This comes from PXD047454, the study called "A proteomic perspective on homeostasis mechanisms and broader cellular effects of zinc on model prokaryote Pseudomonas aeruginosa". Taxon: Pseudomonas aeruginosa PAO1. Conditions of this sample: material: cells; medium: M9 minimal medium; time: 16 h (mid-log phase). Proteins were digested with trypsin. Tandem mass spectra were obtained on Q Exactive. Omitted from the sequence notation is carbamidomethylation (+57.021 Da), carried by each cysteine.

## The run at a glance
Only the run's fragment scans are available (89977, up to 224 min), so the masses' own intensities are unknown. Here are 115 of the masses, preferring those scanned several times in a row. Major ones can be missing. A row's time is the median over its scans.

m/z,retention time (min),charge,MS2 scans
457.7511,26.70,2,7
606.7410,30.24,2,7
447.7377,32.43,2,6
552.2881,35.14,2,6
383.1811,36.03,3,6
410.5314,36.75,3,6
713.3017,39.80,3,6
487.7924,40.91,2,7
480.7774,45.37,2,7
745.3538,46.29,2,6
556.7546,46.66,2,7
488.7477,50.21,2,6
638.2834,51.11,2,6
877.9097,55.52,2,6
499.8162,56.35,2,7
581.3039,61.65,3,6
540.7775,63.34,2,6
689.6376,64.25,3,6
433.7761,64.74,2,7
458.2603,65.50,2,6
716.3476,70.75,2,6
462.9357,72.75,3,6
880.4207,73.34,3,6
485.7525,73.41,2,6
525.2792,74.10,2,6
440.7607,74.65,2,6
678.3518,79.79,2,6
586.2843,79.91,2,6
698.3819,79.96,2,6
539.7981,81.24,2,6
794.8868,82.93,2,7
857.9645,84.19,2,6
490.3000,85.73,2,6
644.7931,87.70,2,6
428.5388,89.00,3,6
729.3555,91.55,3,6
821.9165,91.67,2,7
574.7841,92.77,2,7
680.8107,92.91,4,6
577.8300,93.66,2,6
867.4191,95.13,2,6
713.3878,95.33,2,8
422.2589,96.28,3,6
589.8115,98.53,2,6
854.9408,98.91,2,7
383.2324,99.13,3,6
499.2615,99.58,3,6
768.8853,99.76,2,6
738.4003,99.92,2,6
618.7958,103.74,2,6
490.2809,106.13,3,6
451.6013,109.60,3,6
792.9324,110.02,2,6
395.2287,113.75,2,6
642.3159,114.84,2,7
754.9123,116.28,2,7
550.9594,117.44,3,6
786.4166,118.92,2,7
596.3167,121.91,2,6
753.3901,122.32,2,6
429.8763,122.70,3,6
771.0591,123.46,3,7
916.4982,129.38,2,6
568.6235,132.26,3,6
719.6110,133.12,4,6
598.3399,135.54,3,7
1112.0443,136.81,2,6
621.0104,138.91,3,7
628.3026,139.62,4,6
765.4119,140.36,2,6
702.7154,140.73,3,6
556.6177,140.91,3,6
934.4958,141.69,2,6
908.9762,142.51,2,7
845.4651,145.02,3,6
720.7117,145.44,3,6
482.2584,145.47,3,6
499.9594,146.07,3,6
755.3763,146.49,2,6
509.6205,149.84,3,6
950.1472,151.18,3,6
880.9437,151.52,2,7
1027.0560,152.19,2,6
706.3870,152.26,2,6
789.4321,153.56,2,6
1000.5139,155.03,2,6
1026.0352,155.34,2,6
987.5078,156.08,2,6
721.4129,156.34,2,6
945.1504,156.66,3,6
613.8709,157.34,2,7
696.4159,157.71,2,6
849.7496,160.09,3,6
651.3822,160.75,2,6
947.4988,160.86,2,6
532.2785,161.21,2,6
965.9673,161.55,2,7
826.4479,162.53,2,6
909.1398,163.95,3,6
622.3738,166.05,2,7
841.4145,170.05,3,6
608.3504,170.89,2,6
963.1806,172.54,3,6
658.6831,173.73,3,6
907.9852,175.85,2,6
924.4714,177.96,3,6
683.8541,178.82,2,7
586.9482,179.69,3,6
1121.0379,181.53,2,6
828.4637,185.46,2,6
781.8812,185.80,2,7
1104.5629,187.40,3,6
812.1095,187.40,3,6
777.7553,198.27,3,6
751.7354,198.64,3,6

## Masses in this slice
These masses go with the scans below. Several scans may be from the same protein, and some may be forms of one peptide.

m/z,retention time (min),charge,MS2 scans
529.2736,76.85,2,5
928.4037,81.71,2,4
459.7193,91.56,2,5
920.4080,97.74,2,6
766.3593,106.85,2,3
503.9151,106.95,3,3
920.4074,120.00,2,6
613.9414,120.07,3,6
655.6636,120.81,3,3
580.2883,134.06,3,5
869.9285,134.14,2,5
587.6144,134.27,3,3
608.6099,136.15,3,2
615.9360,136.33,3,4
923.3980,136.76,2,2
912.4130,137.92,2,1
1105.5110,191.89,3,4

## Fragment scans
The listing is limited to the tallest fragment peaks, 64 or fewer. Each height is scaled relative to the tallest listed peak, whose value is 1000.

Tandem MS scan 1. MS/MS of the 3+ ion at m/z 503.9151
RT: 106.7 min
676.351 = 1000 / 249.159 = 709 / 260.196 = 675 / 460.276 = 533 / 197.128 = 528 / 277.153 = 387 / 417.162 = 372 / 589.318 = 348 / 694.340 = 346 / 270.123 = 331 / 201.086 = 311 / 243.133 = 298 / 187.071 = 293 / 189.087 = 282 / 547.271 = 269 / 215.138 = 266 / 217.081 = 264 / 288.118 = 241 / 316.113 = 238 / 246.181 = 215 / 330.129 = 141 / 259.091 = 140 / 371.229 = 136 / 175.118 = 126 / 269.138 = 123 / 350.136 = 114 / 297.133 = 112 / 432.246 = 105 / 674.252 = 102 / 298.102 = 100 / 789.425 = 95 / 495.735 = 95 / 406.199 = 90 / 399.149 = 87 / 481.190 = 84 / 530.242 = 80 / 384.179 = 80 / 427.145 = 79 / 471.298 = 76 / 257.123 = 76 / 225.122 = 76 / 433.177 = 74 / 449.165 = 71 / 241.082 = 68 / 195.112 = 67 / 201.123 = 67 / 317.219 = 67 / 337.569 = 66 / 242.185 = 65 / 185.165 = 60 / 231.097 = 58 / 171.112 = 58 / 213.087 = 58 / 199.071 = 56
Best candidate: YLEEGELSEAEIK (prob. 99%)
Fragment ions:
m/z 242.19: y2-18
m/z 249.16: a2
m/z 260.20: y2
m/z 277.15: b2
m/z 288.12: internal SEA
m/z 298.10: internal EEG-18
m/z 316.11: internal EEG
m/z 330.13: internal EAE
m/z 371.23: y3-18
m/z 406.20: b3
m/z 417.16: internal SEAE
m/z 460.28: y4
m/z 589.32: y5
m/z 676.35: y6

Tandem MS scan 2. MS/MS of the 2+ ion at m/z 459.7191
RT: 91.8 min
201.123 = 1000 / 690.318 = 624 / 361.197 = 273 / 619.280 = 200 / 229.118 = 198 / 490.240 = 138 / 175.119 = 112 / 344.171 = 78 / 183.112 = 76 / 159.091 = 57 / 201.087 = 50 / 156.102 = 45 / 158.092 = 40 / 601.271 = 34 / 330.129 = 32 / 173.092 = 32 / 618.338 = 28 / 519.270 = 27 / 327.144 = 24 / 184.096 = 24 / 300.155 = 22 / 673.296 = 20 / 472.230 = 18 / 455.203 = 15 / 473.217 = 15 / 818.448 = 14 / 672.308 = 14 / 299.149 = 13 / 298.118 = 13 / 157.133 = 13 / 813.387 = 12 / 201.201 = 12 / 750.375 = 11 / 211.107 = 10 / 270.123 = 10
Best candidate: DLAEEWR (prob. 99%)
Fragment ions:
m/z 158.09: y1-17
m/z 159.09: imm. W
m/z 173.09: internal AE-28
m/z 175.12: y1
m/z 201.09: internal AE
m/z 201.12: a2
m/z 211.11: b2-18
m/z 229.12: b2
m/z 300.16: b3
m/z 330.13: internal AEE
m/z 344.17: y2-17
m/z 361.20: y2
m/z 472.23: y3-18
m/z 473.22: y3-17
m/z 490.24: y3
m/z 601.27: y4-18
m/z 619.28: y4
m/z 672.31: y5-18
m/z 673.30: y5-17
m/z 690.32: y5

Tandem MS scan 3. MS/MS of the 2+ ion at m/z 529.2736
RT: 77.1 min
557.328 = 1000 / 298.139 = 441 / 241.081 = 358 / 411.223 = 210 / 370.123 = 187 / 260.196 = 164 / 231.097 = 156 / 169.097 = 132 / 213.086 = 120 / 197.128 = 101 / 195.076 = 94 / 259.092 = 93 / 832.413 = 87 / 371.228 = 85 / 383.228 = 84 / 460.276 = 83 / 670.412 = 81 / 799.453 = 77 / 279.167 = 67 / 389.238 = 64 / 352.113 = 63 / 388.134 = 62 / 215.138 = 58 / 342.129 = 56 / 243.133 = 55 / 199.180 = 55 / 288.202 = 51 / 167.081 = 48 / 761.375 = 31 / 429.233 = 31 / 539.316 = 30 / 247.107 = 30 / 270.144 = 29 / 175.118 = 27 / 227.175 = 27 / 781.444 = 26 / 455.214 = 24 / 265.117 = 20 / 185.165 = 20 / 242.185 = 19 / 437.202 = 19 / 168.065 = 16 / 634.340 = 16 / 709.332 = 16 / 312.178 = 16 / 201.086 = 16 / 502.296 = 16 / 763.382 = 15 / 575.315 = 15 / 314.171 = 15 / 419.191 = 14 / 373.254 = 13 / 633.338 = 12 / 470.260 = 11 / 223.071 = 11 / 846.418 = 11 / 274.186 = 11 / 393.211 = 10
Best candidate: EEEIPAELK (prob. 99%)
Fragment ions:
m/z 169.10: internal PA
m/z 201.09: internal AE
m/z 215.14: internal EI-28
m/z 231.10: a2
m/z 241.08: b2-18
m/z 242.19: y2-18
m/z 243.13: internal EI
m/z 259.09: b2
m/z 260.20: y2
m/z 279.17: y5(2+)
m/z 298.14: internal PAE
m/z 314.17: internal AEL
m/z 370.12: b3-18
m/z 371.23: y3-18
m/z 388.13: b3
m/z 389.24: y3
m/z 411.22: internal EIPA
m/z 460.28: y4
m/z 539.32: y5-18
m/z 557.33: y5
m/z 670.41: y6
m/z 781.44: y7-18
m/z 799.45: y7

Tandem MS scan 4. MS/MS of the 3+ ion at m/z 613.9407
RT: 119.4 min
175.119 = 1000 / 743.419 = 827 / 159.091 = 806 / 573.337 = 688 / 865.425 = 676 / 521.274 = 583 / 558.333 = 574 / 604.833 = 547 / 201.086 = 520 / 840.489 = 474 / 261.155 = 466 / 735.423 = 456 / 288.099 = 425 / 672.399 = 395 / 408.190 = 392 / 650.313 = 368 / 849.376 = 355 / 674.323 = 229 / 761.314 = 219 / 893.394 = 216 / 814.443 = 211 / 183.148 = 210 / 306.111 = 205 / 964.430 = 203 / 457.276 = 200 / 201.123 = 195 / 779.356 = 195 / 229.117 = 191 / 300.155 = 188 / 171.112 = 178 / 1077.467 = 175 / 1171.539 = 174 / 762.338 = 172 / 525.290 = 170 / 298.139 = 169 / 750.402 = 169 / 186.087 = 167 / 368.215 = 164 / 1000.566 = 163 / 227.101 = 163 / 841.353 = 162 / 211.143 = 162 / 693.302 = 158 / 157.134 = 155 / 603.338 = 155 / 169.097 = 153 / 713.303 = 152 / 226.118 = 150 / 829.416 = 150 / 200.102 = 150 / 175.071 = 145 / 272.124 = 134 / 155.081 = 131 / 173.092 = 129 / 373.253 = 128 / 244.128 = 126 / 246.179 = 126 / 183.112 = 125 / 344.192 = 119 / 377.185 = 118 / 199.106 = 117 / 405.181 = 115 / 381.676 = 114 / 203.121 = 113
Best candidate: SSMVEAAAEANEELM(ox)NK (prob. 99%)
Fragment ions:
m/z 175.07: b2
m/z 244.13: y2-17
m/z 261.16: y2
m/z 272.12: internal EAA
m/z 288.10: b3-18
m/z 300.16: internal VEA
m/z 306.11: b3
m/z 344.19: y3-64
m/z 377.19: a4
m/z 405.18: b4
m/z 408.19: y3
m/z 457.28: y4-64
m/z 521.27: y4
m/z 650.31: y5
m/z 762.34: y6-17
m/z 779.36: y6
m/z 893.39: y7
m/z 964.43: y8

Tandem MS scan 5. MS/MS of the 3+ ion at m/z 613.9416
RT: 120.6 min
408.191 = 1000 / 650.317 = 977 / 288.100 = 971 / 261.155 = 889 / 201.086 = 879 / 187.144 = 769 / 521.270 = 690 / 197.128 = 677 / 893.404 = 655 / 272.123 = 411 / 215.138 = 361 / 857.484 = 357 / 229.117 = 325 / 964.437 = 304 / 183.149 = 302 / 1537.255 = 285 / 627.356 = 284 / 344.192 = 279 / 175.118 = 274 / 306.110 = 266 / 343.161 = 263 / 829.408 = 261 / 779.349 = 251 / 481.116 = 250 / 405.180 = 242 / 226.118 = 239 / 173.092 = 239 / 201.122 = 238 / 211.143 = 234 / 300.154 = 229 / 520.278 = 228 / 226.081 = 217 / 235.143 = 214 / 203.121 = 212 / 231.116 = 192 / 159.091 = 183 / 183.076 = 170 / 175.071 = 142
The same precursor as scan 4. Shared peaks include scan 4's b3, b4, y2, y3, y4, y5, y7 and y8.
Best candidate: SSMVEAAAEANEELM(ox)NK (prob. 99%)
Fragment ions:
m/z 173.09: internal EA-28
m/z 175.07: b2
m/z 183.08: internal EA-18
m/z 201.09: internal EA
m/z 201.12: internal VE-28
m/z 203.12: internal MV-28
m/z 229.12: internal VE
m/z 231.12: internal MV
m/z 261.16: y2
m/z 272.12: internal EAA
m/z 288.10: b3-18
m/z 300.15: internal VEA
m/z 306.11: b3
m/z 343.16: internal EAAA
m/z 344.19: y3-64
m/z 405.18: b4
m/z 408.19: y3
m/z 521.27: y4
m/z 650.32: y5
m/z 829.41: y7-64
m/z 893.40: y7
m/z 964.44: y8

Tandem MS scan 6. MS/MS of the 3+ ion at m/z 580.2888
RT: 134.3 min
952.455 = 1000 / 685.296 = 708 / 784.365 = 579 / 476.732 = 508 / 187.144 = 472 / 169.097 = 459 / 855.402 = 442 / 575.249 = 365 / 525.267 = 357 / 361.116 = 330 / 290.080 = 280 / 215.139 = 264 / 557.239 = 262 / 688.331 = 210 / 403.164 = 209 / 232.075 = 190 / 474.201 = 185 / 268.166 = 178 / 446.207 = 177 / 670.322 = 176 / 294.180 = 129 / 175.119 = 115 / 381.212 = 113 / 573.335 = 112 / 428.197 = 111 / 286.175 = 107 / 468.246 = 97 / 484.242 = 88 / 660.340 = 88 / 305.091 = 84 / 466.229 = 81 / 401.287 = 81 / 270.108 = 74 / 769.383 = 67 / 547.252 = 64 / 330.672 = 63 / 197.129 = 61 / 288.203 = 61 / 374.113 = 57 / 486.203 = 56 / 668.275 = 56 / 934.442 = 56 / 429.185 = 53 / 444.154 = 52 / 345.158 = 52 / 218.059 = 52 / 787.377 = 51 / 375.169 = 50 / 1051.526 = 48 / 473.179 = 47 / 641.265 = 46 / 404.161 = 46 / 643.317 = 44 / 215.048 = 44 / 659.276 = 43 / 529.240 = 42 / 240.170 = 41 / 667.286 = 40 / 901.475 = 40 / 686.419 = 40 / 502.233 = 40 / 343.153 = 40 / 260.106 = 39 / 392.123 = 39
Best candidate: TLACEIVPAVCGSSFK (prob. 99%)
Fragment ions:
m/z 169.10: internal PA
m/z 187.14: a2
m/z 197.13: b2-18
m/z 215.14: b2
m/z 218.06: internal CG
m/z 232.08: internal AC
m/z 260.11: internal VC
m/z 268.17: b3-18
m/z 286.18: b3
m/z 290.08: internal CE
m/z 294.18: y2
m/z 305.09: internal CGS
m/z 343.15: y6(2+)
m/z 345.16: internal LAC
m/z 361.12: internal ACE
m/z 381.21: y3
m/z 392.12: internal CGSS
m/z 403.16: internal CEI
m/z 404.16: internal VCGS
m/z 428.20: internal PAVC
m/z 446.21: b4
m/z 468.25: y4
m/z 474.20: internal LACE
m/z 476.73: y9(2+)
m/z 502.23: internal CEIV
m/z 525.27: y5
m/z 547.25: a5
m/z 557.24: b5-18
m/z 575.25: b5
m/z 660.34: a6
m/z 667.29: y6-18
m/z 668.28: y6-17
m/z 670.32: b6-18
m/z 685.30: y6
m/z 688.33: b6
m/z 769.38: b7-18
m/z 784.37: y7
m/z 855.40: y8
m/z 934.44: y9-18
m/z 952.46: y9
m/z 1051.53: y10

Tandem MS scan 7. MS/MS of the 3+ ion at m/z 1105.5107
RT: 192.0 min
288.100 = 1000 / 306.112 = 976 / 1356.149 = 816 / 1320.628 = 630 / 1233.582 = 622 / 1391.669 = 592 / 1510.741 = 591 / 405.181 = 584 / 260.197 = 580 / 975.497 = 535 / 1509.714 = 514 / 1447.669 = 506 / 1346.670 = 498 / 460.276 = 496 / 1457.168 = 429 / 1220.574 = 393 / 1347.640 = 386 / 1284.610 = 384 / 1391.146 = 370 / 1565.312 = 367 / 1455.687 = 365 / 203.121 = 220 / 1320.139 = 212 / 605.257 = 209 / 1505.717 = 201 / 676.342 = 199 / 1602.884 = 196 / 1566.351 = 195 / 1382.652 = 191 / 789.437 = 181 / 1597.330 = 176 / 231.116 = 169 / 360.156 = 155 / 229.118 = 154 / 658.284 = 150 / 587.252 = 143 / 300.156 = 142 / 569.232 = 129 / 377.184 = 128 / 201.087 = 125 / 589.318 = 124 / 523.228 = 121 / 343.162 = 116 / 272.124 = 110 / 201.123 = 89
Relative to scan 1, this peptide measures about 1804.79 Da heavier. Shared peaks include that scan's y2, y4, y5 and y6.
Best candidate: SSMVEAAAEANEELMNKYLEEGELSEAEIK (prob. 99%)
Fragment ions:
m/z 201.09: internal EA
m/z 201.12: internal LS
m/z 203.12: internal MV-28
m/z 229.12: internal VE
m/z 231.12: internal MV
m/z 260.20: y2
m/z 272.12: internal EAA
m/z 288.10: b3-18
m/z 300.16: internal VEA
m/z 306.11: b3
m/z 343.16: internal EAAA
m/z 360.16: internal MVE
m/z 377.18: a4
m/z 405.18: b4
m/z 460.28: y4
m/z 587.25: b6-18
m/z 589.32: y5
m/z 605.26: b6
m/z 658.28: b7-18
m/z 676.34: y6
m/z 789.44: y7
m/z 975.50: y9
m/z 1233.58: y11
m/z 1284.61: y22(2+)
m/z 1320.14: y23(2+)
m/z 1346.67: y12
m/z 1382.65: y25-17(2+)
m/z 1391.15: y25(2+)
m/z 1455.69: y26(2+)
m/z 1509.71: y13

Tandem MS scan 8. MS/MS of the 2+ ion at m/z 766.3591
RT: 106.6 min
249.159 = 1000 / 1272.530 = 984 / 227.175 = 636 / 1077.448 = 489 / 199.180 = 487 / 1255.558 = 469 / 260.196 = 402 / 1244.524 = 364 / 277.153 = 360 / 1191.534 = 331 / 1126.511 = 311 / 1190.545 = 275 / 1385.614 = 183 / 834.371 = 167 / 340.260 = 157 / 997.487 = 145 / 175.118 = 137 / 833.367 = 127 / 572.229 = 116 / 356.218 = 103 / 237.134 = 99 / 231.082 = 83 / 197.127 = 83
Best candidate: YLEEGELSEAEIK + a sodium ion in place of a proton (+21.982 Da) (site open) (prob. 40%)
Fragment ions:
m/z 249.16: a2
m/z 260.20: y2
m/z 277.15: b2
m/z 997.49: y9
m/z 1126.51: y10
m/z 1244.52: a11
m/z 1255.56: y11
m/z 1272.53: b11
m/z 1385.61: b12

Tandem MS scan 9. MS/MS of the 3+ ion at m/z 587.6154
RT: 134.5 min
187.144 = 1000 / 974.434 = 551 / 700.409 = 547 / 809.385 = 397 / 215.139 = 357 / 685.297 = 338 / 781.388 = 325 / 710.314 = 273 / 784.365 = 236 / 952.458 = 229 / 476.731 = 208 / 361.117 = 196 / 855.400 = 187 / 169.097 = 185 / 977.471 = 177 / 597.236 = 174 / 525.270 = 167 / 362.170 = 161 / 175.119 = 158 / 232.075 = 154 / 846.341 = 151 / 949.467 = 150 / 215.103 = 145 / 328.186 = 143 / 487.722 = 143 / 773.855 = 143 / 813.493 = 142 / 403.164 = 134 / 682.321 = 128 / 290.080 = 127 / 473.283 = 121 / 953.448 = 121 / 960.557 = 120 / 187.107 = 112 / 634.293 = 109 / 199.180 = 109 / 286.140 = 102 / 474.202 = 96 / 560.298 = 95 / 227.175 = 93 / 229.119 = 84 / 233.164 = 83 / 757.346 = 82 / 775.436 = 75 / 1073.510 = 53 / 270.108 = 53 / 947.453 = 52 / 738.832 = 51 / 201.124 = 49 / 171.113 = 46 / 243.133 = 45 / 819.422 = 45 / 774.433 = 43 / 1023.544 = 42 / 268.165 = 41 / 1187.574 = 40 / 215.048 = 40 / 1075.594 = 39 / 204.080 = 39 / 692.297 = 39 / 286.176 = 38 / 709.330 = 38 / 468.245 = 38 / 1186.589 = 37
Against scan 6, the neutral mass is about 21.98 Da heavier. Recurring here: that scan's b3, y4, y5, y6, y7, y8, y9 and y9(2+). Moved by the same mass: that scan's b5 to 597.24, b6 to 710.31.
Best candidate: TLACEIVPAVCGSSFK plus a sodium ion in place of a proton (+21.982 Da), site not determined (prob. 90%)
Fragment ions:
m/z 169.10: internal PA
m/z 171.11: internal AV
m/z 187.14: a2
m/z 204.08: internal AC-28
m/z 215.14: b2
m/z 232.08: internal AC
m/z 268.17: b3-18
m/z 286.18: b3
m/z 468.25: y4
m/z 476.73: y9(2+)
m/z 525.27: y5
m/z 597.24: b5
m/z 682.32: a6
m/z 685.30: y6
m/z 710.31: b6
m/z 773.86: y14(2+)
m/z 781.39: a7
m/z 784.37: y7
m/z 809.39: b7
m/z 855.40: y8
m/z 952.46: y9
m/z 977.47: b9

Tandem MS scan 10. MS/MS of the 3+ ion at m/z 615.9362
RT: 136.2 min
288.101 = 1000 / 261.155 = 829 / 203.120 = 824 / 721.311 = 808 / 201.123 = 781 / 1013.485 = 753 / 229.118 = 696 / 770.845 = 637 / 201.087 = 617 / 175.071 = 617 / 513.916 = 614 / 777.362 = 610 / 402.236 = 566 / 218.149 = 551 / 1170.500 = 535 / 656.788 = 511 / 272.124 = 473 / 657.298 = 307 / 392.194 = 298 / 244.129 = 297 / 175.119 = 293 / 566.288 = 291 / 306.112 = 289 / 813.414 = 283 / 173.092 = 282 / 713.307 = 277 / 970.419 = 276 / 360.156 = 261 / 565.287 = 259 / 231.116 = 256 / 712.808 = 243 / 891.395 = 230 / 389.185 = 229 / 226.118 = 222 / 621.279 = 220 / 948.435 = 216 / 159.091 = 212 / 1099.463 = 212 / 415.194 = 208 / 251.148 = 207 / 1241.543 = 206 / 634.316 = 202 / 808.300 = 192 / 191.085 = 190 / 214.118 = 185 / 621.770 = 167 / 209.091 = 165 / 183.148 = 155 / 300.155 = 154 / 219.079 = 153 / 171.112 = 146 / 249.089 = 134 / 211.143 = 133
Compared with scan 5, this peptide measures about 5.98 Da heavier. Recurring here: scan 5's b2, b3 and y2. Shifted by that mass: that scan's y8 to 970.42.
Best candidate: SSMVEAAAEANEELMNK plus a sodium ion in place of a proton (+21.982 Da), site not determined (prob. 90%)
Fragment ions:
m/z 175.07: b2
m/z 214.12: internal AAA
m/z 244.13: y2-17
m/z 261.16: y2
m/z 272.12: internal EAA
m/z 288.10: b3-18
m/z 300.16: internal VEA
m/z 306.11: b3
m/z 360.16: internal MVE
m/z 392.19: y3
m/z 621.28: y11(2+)
m/z 634.32: y5
m/z 656.79: y12(2+)
m/z 712.81: y13-17(2+)
m/z 713.31: y13-17(2+) isotope
m/z 721.31: y13(2+)
m/z 770.85: y14(2+)
m/z 970.42: y8
m/z 1099.46: y9
m/z 1170.50: y10
m/z 1241.54: y11

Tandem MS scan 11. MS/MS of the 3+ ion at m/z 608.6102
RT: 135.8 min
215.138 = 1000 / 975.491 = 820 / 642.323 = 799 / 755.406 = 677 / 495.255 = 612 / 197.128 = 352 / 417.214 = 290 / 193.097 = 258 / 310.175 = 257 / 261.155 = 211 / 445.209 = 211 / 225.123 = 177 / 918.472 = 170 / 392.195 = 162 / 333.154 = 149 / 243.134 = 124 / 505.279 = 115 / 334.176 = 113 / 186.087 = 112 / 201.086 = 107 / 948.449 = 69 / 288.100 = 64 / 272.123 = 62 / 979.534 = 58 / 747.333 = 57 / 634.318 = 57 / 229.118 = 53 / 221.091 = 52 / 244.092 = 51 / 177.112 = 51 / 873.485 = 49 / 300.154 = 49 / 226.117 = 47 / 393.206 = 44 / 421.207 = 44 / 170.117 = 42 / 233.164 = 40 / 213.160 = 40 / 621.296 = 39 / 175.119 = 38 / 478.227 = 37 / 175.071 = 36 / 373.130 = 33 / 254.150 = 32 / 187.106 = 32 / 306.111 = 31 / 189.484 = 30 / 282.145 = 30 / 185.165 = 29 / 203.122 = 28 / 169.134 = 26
Against scan 4, the neutral mass is about 15.99 Da lighter. Recurring here: that scan's b2, b3 and y2. Shifted by that mass: that scan's y3 to 392.20, y4 to 505.28, y5 to 634.32, y8 to 948.45.
Best candidate: SSMVEAAAEANEELMNK (prob. 90%)
Fragment ions:
m/z 175.07: b2
m/z 261.16: y2
m/z 288.10: b3-18
m/z 306.11: b3
m/z 392.20: y3
m/z 505.28: y4
m/z 634.32: y5
m/z 747.33: b8
m/z 948.45: y8

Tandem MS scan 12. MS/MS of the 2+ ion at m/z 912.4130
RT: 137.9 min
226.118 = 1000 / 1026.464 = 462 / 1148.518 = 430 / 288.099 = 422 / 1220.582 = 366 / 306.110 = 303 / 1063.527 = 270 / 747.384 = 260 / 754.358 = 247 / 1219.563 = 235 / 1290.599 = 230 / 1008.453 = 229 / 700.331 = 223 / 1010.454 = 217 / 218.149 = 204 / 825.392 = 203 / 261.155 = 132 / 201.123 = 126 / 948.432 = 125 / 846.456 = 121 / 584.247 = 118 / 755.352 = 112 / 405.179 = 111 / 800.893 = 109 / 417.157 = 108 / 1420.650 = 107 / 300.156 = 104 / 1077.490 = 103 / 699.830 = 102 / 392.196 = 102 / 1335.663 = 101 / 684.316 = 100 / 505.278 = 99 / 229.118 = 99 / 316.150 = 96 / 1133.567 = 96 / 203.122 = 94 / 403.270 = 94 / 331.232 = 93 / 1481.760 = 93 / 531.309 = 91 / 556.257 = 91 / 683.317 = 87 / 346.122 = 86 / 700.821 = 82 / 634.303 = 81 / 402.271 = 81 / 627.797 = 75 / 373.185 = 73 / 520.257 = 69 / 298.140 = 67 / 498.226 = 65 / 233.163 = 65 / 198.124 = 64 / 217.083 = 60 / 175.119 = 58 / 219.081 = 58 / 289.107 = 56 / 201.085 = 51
The same neutral mass as scan 11, at another charge, but 2 min later. The peaks in common include that scan's b3, y2, y3, y4 and y8.
Best candidate: SSMVEAAAEANEELMNK (prob. 99%)
Fragment ions:
m/z 261.16: y2
m/z 288.10: b3-18
m/z 306.11: b3
m/z 392.20: y3
m/z 405.18: b4
m/z 505.28: y4
m/z 825.39: y15(2+)
m/z 948.43: y8
m/z 1077.49: y9
m/z 1148.52: y10
m/z 1219.56: y11
m/z 1290.60: y12
Likely also present: DIAM(ox)HVAASNPQFLSASEVSEEAIAK, 3+, precursor 911.11. Ions: y2 218.15, b2 229.12, b3 300.16, y3 331.23, y4 402.27, b5 584.25, b6 683.32, y7 747.38, b7 754.36, y8 846.46, b10 1026.46, y11 1133.57

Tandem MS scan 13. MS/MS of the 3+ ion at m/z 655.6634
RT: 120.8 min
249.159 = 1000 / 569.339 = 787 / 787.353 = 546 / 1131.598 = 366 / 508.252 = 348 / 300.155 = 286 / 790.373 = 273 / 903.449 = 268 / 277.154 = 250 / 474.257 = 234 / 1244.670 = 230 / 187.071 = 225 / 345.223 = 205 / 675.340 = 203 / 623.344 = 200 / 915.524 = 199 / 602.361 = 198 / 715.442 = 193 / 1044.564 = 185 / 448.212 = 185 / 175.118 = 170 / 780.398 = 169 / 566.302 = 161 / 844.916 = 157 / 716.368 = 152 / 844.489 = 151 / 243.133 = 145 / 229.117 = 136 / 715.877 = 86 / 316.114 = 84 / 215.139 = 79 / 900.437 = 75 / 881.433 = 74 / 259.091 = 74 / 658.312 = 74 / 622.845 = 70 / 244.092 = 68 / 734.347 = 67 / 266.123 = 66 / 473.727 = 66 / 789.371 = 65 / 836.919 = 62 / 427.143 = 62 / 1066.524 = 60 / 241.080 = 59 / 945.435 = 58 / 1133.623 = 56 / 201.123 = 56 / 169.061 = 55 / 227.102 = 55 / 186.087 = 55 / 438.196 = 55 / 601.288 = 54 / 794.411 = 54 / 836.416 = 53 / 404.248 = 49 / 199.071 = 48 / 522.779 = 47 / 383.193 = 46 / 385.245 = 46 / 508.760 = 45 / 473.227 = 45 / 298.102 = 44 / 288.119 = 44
Relative to scan 1, the neutral mass is about 455.24 Da heavier. Recurring here: scan 1's b2. Moved by the same mass: that scan's y2 to 715.44 (y6 here), y4 to 915.52 (y8 here), y5 to 1044.56 (y9 here), y6 to 1131.60 (y10 here).
Best candidate: YLEEGELSEAEIKEGLR (prob. 99%)
Fragment ions:
m/z 175.12: y1
m/z 249.16: a2
m/z 277.15: b2
m/z 288.12: internal SEA
m/z 298.10: internal EEG-18
m/z 300.16: internal GEL
m/z 316.11: internal EEG
m/z 345.22: y3
m/z 566.30: y10(2+)
m/z 602.36: y5
m/z 622.85: y11(2+)
m/z 715.44: y6
m/z 715.88: y13(2+)
m/z 780.40: y14(2+)
m/z 844.49: y7
m/z 844.92: y15(2+)
m/z 915.52: y8
m/z 1044.56: y9
m/z 1131.60: y10
m/z 1244.67: y11

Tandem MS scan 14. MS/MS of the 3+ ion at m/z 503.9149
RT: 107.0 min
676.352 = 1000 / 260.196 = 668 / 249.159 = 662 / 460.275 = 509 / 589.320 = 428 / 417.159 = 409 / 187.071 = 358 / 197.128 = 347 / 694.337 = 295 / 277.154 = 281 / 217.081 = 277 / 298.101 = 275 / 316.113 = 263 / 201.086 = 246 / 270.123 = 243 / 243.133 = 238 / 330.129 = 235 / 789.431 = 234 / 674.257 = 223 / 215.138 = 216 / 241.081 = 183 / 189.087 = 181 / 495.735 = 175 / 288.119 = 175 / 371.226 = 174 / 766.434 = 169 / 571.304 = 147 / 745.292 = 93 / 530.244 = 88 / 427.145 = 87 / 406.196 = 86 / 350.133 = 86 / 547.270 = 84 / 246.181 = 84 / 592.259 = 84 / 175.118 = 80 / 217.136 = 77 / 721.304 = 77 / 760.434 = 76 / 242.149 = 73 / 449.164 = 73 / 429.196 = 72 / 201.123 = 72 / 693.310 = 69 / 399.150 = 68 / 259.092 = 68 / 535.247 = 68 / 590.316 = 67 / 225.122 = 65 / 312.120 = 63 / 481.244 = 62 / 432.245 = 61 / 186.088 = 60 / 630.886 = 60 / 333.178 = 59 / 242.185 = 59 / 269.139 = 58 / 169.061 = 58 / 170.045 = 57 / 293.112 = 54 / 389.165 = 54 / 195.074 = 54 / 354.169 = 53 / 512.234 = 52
Same precursor as scan 1 and at about the same time. Recurring here: that scan's b2, b3, y2, y4, y5 and y6.
Best candidate: YLEEGELSEAEIK (prob. 99%)
Fragment ions:
m/z 242.19: y2-18
m/z 249.16: a2
m/z 260.20: y2
m/z 277.15: b2
m/z 288.12: internal SEA
m/z 298.10: internal EEG-18
m/z 312.12: internal EAE-18
m/z 316.11: internal EEG
m/z 330.13: internal EAE
m/z 371.23: y3-18
m/z 406.20: b3
m/z 417.16: internal SEAE
m/z 429.20: internal LEEG
m/z 460.28: y4
m/z 535.25: b4
m/z 571.30: y5-18
m/z 589.32: y5
m/z 592.26: b5
m/z 676.35: y6
m/z 693.31: a6
m/z 721.30: b6
m/z 789.43: y7

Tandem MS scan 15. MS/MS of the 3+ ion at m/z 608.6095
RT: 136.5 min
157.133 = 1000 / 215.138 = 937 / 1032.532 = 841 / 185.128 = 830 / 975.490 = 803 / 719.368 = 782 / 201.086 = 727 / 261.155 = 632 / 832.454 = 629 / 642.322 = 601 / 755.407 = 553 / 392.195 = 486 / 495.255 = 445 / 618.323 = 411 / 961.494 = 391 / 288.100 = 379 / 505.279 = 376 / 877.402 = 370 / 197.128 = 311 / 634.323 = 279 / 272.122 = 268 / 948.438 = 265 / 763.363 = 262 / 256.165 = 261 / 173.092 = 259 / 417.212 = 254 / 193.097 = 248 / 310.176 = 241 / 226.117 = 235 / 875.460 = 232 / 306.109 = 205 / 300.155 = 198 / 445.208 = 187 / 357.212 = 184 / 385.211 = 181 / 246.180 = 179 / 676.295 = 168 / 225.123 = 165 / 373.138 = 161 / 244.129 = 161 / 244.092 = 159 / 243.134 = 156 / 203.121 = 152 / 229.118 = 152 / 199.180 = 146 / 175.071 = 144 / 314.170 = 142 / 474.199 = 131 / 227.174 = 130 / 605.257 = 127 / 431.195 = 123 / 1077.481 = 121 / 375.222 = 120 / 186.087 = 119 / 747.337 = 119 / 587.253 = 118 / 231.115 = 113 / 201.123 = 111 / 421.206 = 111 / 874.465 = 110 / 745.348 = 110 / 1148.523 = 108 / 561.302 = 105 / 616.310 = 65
Same precursor as scan 11. Recurring here: scan 11's b2, b3, b8, y2, y3, y4, y5 and y8.
Best candidate: SSMVEAAAEANEELMNK (prob. 99%)
Fragment ions:
m/z 175.07: b2
m/z 244.13: y2-17
m/z 261.16: y2
m/z 272.12: internal EAA
m/z 288.10: b3-18
m/z 300.16: internal VEA
m/z 306.11: b3
m/z 392.20: y3
m/z 431.20: internal MVEA
m/z 505.28: y4
m/z 587.25: b6-18
m/z 605.26: b6
m/z 616.31: y5-18
m/z 634.32: y5
m/z 676.30: b7
m/z 745.35: y6-18
m/z 747.34: b8
m/z 763.36: y6
m/z 877.40: y7
m/z 948.44: y8
m/z 1077.48: y9
m/z 1148.52: y10
Likely also present: ALAELTGWEVK, 2+, precursor 608.83. Ions: b2 185.13, y2 246.18, b3 256.17, y3 375.22, y4 561.30, y5 618.32, y6 719.37, y7 832.45, y8 961.49, y9 1032.53

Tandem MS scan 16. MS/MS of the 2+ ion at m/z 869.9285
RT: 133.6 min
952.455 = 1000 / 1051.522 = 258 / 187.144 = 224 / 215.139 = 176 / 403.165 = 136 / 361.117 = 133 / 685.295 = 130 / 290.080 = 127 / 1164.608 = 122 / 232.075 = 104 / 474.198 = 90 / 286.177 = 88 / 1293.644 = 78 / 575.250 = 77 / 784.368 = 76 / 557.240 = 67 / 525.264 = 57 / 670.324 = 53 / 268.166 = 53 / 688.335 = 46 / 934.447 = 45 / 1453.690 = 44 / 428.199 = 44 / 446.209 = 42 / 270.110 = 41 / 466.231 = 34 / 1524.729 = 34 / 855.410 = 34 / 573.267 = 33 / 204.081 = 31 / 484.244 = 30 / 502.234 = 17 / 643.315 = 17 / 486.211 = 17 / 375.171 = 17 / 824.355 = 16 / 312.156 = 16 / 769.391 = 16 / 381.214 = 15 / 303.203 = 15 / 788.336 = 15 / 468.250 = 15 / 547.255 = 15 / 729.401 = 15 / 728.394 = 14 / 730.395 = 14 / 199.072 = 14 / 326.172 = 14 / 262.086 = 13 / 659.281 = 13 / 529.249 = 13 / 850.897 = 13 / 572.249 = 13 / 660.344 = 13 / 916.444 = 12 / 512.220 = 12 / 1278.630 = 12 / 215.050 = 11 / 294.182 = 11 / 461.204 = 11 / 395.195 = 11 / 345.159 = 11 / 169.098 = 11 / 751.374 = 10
Same neutral mass as scan 6, at another charge. Shared peaks include that scan's y3, y4, y5, y6, y7, y8, y9 and y10.
Best candidate: TLACEIVPAVCGSSFK (prob. 99%)
Fragment ions:
m/z 169.10: internal PA
m/z 187.14: a2
m/z 204.08: internal AC-28
m/z 215.14: b2
m/z 232.08: internal AC
m/z 262.09: internal CE-28
m/z 268.17: b3-18
m/z 286.18: b3
m/z 290.08: internal CE
m/z 294.18: y2
m/z 345.16: internal LAC
m/z 361.12: internal ACE
m/z 381.21: y3
m/z 403.17: internal CEI
m/z 428.20: y8(2+)
m/z 446.21: b4
m/z 468.25: y4
m/z 502.23: internal CEIV
m/z 525.26: y5
m/z 547.26: a5
m/z 557.24: b5-18
m/z 572.25: internal PAVCGS
m/z 575.25: b5
m/z 660.34: a6
m/z 670.32: b6-18
m/z 685.30: y6
m/z 688.34: b6
m/z 769.39: b7-18
m/z 784.37: y7
m/z 855.41: y8
m/z 934.45: y9-18
m/z 952.46: y9
m/z 1051.52: y10
m/z 1164.61: y11
m/z 1293.64: y12
m/z 1453.69: y13
m/z 1524.73: y14

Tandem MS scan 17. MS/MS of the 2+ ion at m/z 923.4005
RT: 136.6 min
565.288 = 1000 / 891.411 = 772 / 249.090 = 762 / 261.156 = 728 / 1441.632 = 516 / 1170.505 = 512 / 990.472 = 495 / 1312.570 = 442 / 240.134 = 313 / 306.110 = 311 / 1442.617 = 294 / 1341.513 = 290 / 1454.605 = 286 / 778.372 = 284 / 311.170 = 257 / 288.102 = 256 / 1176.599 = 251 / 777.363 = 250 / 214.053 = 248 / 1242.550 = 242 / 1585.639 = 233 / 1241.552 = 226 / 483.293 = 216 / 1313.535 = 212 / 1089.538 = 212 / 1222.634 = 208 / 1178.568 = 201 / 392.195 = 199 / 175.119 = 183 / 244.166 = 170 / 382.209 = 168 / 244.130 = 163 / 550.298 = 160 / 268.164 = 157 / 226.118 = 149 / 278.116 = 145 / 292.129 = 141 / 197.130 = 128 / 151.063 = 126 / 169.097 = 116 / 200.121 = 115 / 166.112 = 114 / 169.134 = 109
Same neutral mass as scan 10, at another charge and at about the same time. A modification may sit on another residue here, which would move the fragments between the two sites. The peaks in common include that scan's b3, y2, y3, y10 and y11.
Best candidate: SSMVEAAAEANEELMNK with a sodium ion in place of a proton (+21.982 Da) (unlocalised) (prob. 90%)
Fragment ions:
m/z 244.13: y2-17
m/z 261.16: y2
m/z 278.12: a3
m/z 288.10: b3-18
m/z 306.11: b3
m/z 392.20: y3
m/z 1170.51: y10
m/z 1241.55: y11
m/z 1242.55: y11 isotope
m/z 1312.57: y12
m/z 1341.51: b13
m/z 1441.63: y13
m/z 1454.61: b14
m/z 1585.64: b15

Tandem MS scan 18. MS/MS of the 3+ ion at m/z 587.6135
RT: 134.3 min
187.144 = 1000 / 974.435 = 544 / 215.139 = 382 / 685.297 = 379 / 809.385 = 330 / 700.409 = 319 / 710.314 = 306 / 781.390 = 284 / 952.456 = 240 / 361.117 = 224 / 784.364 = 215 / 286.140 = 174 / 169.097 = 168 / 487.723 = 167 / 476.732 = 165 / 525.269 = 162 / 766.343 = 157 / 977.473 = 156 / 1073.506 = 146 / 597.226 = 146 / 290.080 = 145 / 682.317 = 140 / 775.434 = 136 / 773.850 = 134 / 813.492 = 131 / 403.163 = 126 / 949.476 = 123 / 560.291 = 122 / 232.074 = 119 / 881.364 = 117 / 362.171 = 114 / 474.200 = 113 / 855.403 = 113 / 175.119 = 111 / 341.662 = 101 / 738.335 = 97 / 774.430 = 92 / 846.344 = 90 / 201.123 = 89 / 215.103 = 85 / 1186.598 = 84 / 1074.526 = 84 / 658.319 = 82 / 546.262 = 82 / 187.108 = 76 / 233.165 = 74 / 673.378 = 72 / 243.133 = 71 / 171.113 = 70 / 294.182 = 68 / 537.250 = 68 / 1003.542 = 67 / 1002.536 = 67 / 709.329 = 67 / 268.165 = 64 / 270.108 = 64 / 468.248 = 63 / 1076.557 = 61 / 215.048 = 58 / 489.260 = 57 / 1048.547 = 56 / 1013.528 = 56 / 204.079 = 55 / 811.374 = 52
Same precursor as scan 9 and at about the same time. Shared peaks include that scan's y4, y5, y6, y7, y8, y9, y9(2+) and y14(2+).
Best candidate: TLACEIVPAVCGSSFK and a sodium ion in place of a proton (+21.982 Da), position not fixed by the fragments (prob. 90%)
Fragment ions:
m/z 169.10: internal PA
m/z 171.11: internal AV
m/z 187.14: a2
m/z 204.08: internal AC-28
m/z 215.14: b2
m/z 232.07: internal AC
m/z 268.17: b3-18
m/z 294.18: y2
m/z 468.25: y4
m/z 476.73: y9(2+)
m/z 525.27: y5
m/z 597.23: b5
m/z 658.32: y12(2+)
m/z 682.32: a6
m/z 685.30: y6
m/z 710.31: b6
m/z 738.34: y13(2+)
m/z 773.85: y14(2+)
m/z 781.39: a7
m/z 784.36: y7
m/z 809.39: b7
m/z 855.40: y8
m/z 949.48: a9
m/z 952.46: y9
m/z 977.47: b9

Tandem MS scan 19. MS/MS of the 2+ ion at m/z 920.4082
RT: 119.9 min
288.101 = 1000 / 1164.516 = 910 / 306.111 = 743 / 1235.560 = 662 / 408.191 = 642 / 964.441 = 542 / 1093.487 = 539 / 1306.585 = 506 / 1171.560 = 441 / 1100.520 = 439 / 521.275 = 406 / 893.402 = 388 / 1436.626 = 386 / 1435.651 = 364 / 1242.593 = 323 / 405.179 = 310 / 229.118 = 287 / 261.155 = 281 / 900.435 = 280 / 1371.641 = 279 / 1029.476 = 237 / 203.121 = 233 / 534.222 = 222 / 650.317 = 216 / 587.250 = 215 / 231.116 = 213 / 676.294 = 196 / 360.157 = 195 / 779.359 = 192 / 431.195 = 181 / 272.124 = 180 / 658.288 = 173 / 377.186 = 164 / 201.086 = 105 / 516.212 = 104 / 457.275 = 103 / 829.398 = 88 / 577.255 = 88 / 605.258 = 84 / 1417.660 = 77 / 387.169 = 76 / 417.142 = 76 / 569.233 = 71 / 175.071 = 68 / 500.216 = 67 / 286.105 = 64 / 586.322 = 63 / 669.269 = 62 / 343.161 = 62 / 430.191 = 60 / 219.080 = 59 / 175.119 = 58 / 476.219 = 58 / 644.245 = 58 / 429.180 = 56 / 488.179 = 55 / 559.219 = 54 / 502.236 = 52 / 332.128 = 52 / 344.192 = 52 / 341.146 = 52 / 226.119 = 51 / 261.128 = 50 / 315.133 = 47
The same neutral mass as scan 5, in a different charge state. Recurring here: scan 5's b3, b4, y2, y3, y4, y5, y7 and y8.
Best candidate: SSMVEAAAEANEELM(ox)NK (prob. 99%)
Fragment ions:
m/z 175.07: b2
m/z 201.09: internal EA
m/z 203.12: internal MV-28
m/z 219.08: internal SM
m/z 229.12: internal VE
m/z 231.12: internal MV
m/z 261.13: internal LM(ox)
m/z 261.16: y2
m/z 272.12: internal EAA
m/z 288.10: b3-18
m/z 306.11: b3
m/z 343.16: internal EAAA
m/z 344.19: y3-64
m/z 360.16: internal MVE
m/z 377.19: a4
m/z 387.17: b4-18
m/z 405.18: b4
m/z 408.19: y3
m/z 431.20: internal MVEA
m/z 457.28: y4-64
m/z 516.21: b5-18
m/z 521.28: y4
m/z 534.22: b5
m/z 586.32: y5-64
m/z 587.25: b6-18
m/z 605.26: b6
m/z 650.32: y5
m/z 658.29: b7-18
m/z 676.29: b7
m/z 779.36: y6
m/z 829.40: y7-64
m/z 893.40: y7
m/z 900.44: y8-64
m/z 964.44: y8
m/z 1029.48: y9-64
m/z 1093.49: y9
m/z 1100.52: y10-64
m/z 1164.52: y10
m/z 1171.56: y11-64
m/z 1235.56: y11
m/z 1242.59: y12-64
m/z 1306.59: y12
m/z 1371.64: y13-64

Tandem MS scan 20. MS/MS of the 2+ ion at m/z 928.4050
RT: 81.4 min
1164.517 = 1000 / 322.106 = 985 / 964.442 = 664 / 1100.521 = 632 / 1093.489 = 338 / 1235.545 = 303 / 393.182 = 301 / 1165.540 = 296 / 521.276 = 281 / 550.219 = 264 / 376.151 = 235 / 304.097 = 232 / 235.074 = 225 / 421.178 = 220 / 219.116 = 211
Relative to scan 5, the neutral mass is about 15.99 Da heavier. The peaks in common include that scan's y4 and y8. Moved by the same mass: scan 5's b3 to 322.11, b4 to 421.18.
Best candidate: SSM(ox)VEAAAEANEELM(ox)NK (prob. 99%)
Fragment ions:
m/z 235.07: internal SM(ox)
m/z 304.10: b3-18
m/z 322.11: b3
m/z 393.18: a4
m/z 421.18: b4
m/z 521.28: y4
m/z 550.22: b5
m/z 964.44: y8
m/z 1093.49: y9
m/z 1100.52: y10-64
m/z 1164.52: y10
m/z 1235.55: y11

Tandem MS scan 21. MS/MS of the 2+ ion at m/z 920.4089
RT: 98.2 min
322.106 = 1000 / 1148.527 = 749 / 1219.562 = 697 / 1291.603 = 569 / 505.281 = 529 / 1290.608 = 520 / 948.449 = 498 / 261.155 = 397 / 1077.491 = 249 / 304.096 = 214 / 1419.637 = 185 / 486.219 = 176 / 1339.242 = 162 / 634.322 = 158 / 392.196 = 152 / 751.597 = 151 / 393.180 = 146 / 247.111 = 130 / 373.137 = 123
Relative to scan 20, the neutral mass is about 15.99 Da lighter. Recurring here: that scan's b3. Moved by the same mass: scan 20's y4 to 505.28, y8 to 948.45, y9 to 1077.49, y10 to 1148.53, y11 to 1219.56.
Best candidate: SSM(ox)VEAAAEANEELMNK (prob. 99%)
Fragment ions:
m/z 247.11: internal M(ox)V
m/z 261.16: y2
m/z 304.10: b3-18
m/z 322.11: b3
m/z 373.14: internal NEE
m/z 392.20: y3
m/z 486.22: b5-64
m/z 505.28: y4
m/z 634.32: y5
m/z 948.45: y8
m/z 1077.49: y9
m/z 1148.53: y10
m/z 1219.56: y11
m/z 1290.61: y12
m/z 1291.60: y12 isotope
m/z 1419.64: y13

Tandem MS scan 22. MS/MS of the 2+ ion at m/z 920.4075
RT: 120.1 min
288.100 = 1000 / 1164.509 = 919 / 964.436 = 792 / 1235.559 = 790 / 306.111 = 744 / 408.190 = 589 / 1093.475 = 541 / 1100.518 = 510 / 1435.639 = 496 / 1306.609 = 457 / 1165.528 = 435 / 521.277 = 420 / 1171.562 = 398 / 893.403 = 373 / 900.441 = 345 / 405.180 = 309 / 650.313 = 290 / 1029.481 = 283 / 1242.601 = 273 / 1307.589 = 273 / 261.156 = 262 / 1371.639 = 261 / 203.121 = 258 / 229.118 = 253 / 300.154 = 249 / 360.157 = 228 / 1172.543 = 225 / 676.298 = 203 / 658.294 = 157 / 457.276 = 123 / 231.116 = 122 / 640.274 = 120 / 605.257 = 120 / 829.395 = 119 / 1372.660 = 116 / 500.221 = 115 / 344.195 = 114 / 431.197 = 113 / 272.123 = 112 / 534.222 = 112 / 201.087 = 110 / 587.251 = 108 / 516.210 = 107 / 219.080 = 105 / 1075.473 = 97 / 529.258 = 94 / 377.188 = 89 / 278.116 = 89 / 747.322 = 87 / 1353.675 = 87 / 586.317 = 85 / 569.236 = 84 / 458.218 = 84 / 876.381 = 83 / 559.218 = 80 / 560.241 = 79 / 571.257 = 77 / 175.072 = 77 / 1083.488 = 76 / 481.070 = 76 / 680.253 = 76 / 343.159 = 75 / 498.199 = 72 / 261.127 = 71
Same neutral mass as scan 4, in a different charge state. Shared peaks include that scan's b3, b4, y2, y3, y4, y5, y7 and y8.
Best candidate: SSMVEAAAEANEELM(ox)NK (prob. 99%)
Fragment ions:
m/z 175.07: b2
m/z 201.09: internal EA
m/z 203.12: internal MV-28
m/z 219.08: internal SM
m/z 229.12: internal VE
m/z 231.12: internal MV
m/z 261.13: internal LM(ox)
m/z 261.16: y2
m/z 272.12: internal EAA
m/z 278.12: a3
m/z 288.10: b3-18
m/z 300.15: internal VEA
m/z 306.11: b3
m/z 343.16: internal EAAA
m/z 344.20: y3-64
m/z 360.16: internal MVE
m/z 377.19: a4
m/z 405.18: b4
m/z 408.19: y3
m/z 431.20: internal MVEA
m/z 457.28: y4-64
m/z 516.21: b5-18
m/z 521.28: y4
m/z 534.22: b5
m/z 586.32: y5-64
m/z 587.25: b6-18
m/z 605.26: b6
m/z 650.31: y5
m/z 658.29: b7-18
m/z 676.30: b7
m/z 747.32: b8
m/z 876.38: b9
m/z 893.40: y7
m/z 900.44: y8-64
m/z 964.44: y8
m/z 1029.48: y9-64
m/z 1075.47: y9-18
m/z 1093.48: y9
m/z 1100.52: y10-64
m/z 1164.51: y10
m/z 1171.56: y11-64
m/z 1235.56: y11
m/z 1242.60: y12-64
m/z 1306.61: y12
m/z 1371.64: y13-64
m/z 1435.64: y13

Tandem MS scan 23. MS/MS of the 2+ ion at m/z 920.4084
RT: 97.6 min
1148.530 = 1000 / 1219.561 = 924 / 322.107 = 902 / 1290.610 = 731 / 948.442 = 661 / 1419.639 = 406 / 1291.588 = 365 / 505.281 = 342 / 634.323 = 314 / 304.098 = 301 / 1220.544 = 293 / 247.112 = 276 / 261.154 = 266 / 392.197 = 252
Same precursor as scan 21. Recurring here: that scan's y3, y4, y5, y8, y10, y11, y12 and y13.
Best candidate: SSM(ox)VEAAAEANEELMNK (prob. 99%)
Fragment ions:
m/z 247.11: internal M(ox)V
m/z 261.15: y2
m/z 304.10: b3-18
m/z 322.11: b3
m/z 392.20: y3
m/z 505.28: y4
m/z 634.32: y5
m/z 948.44: y8
m/z 1148.53: y10
m/z 1219.56: y11
m/z 1290.61: y12
m/z 1419.64: y13

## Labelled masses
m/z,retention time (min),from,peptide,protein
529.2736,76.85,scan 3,EEEIPAELK,fusA
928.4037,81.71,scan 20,SSM(ox)VEAAAEANEELM(ox)NK,fusA
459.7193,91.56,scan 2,DLAEEWR,fusA
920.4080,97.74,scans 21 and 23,SSM(ox)VEAAAEANEELMNK,fusA
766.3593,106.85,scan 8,"YLEEGELSEAEIK and a sodium ion in place of a proton (+21.982 Da), position not fixed by the fragments (only a guess)","fusA, if the peptide is right"
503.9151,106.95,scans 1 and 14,YLEEGELSEAEIK,fusA
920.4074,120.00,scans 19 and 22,SSMVEAAAEANEELM(ox)NK,fusA
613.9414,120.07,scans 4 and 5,SSMVEAAAEANEELM(ox)NK,fusA
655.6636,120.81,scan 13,YLEEGELSEAEIKEGLR,fusA
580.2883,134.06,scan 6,TLACEIVPAVCGSSFK,fusA
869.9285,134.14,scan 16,TLACEIVPAVCGSSFK,fusA
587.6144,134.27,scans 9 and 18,"TLACEIVPAVCGSSFK and a sodium ion in place of a proton (+21.982 Da), position not fixed by the fragments",fusA
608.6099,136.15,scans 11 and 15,SSMVEAAAEANEELMNK,fusA
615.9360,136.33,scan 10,SSMVEAAAEANEELMNK with a sodium ion in place of a proton (+21.982 Da); the site is not settled,fusA
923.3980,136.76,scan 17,SSMVEAAAEANEELMNK with a sodium ion in place of a proton (+21.982 Da); the site is not settled,fusA
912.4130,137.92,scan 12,SSMVEAAAEANEELMNK,fusA
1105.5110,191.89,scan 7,SSMVEAAAEANEELMNKYLEEGELSEAEIK,fusA

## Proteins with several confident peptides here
- Scans 1, 2, 3, 4, 5, 6, 7, 9, 10, 11, 12, 13, 14, 15, 16, 17, 18, 19, 20, 21, 22 and 23: 7 peptides of Elongation factor G 1 (fusA, Q9HWD2). These scans cover residues 204-253 and 256-271 of its 706 residues. Scan 8 may belong here too.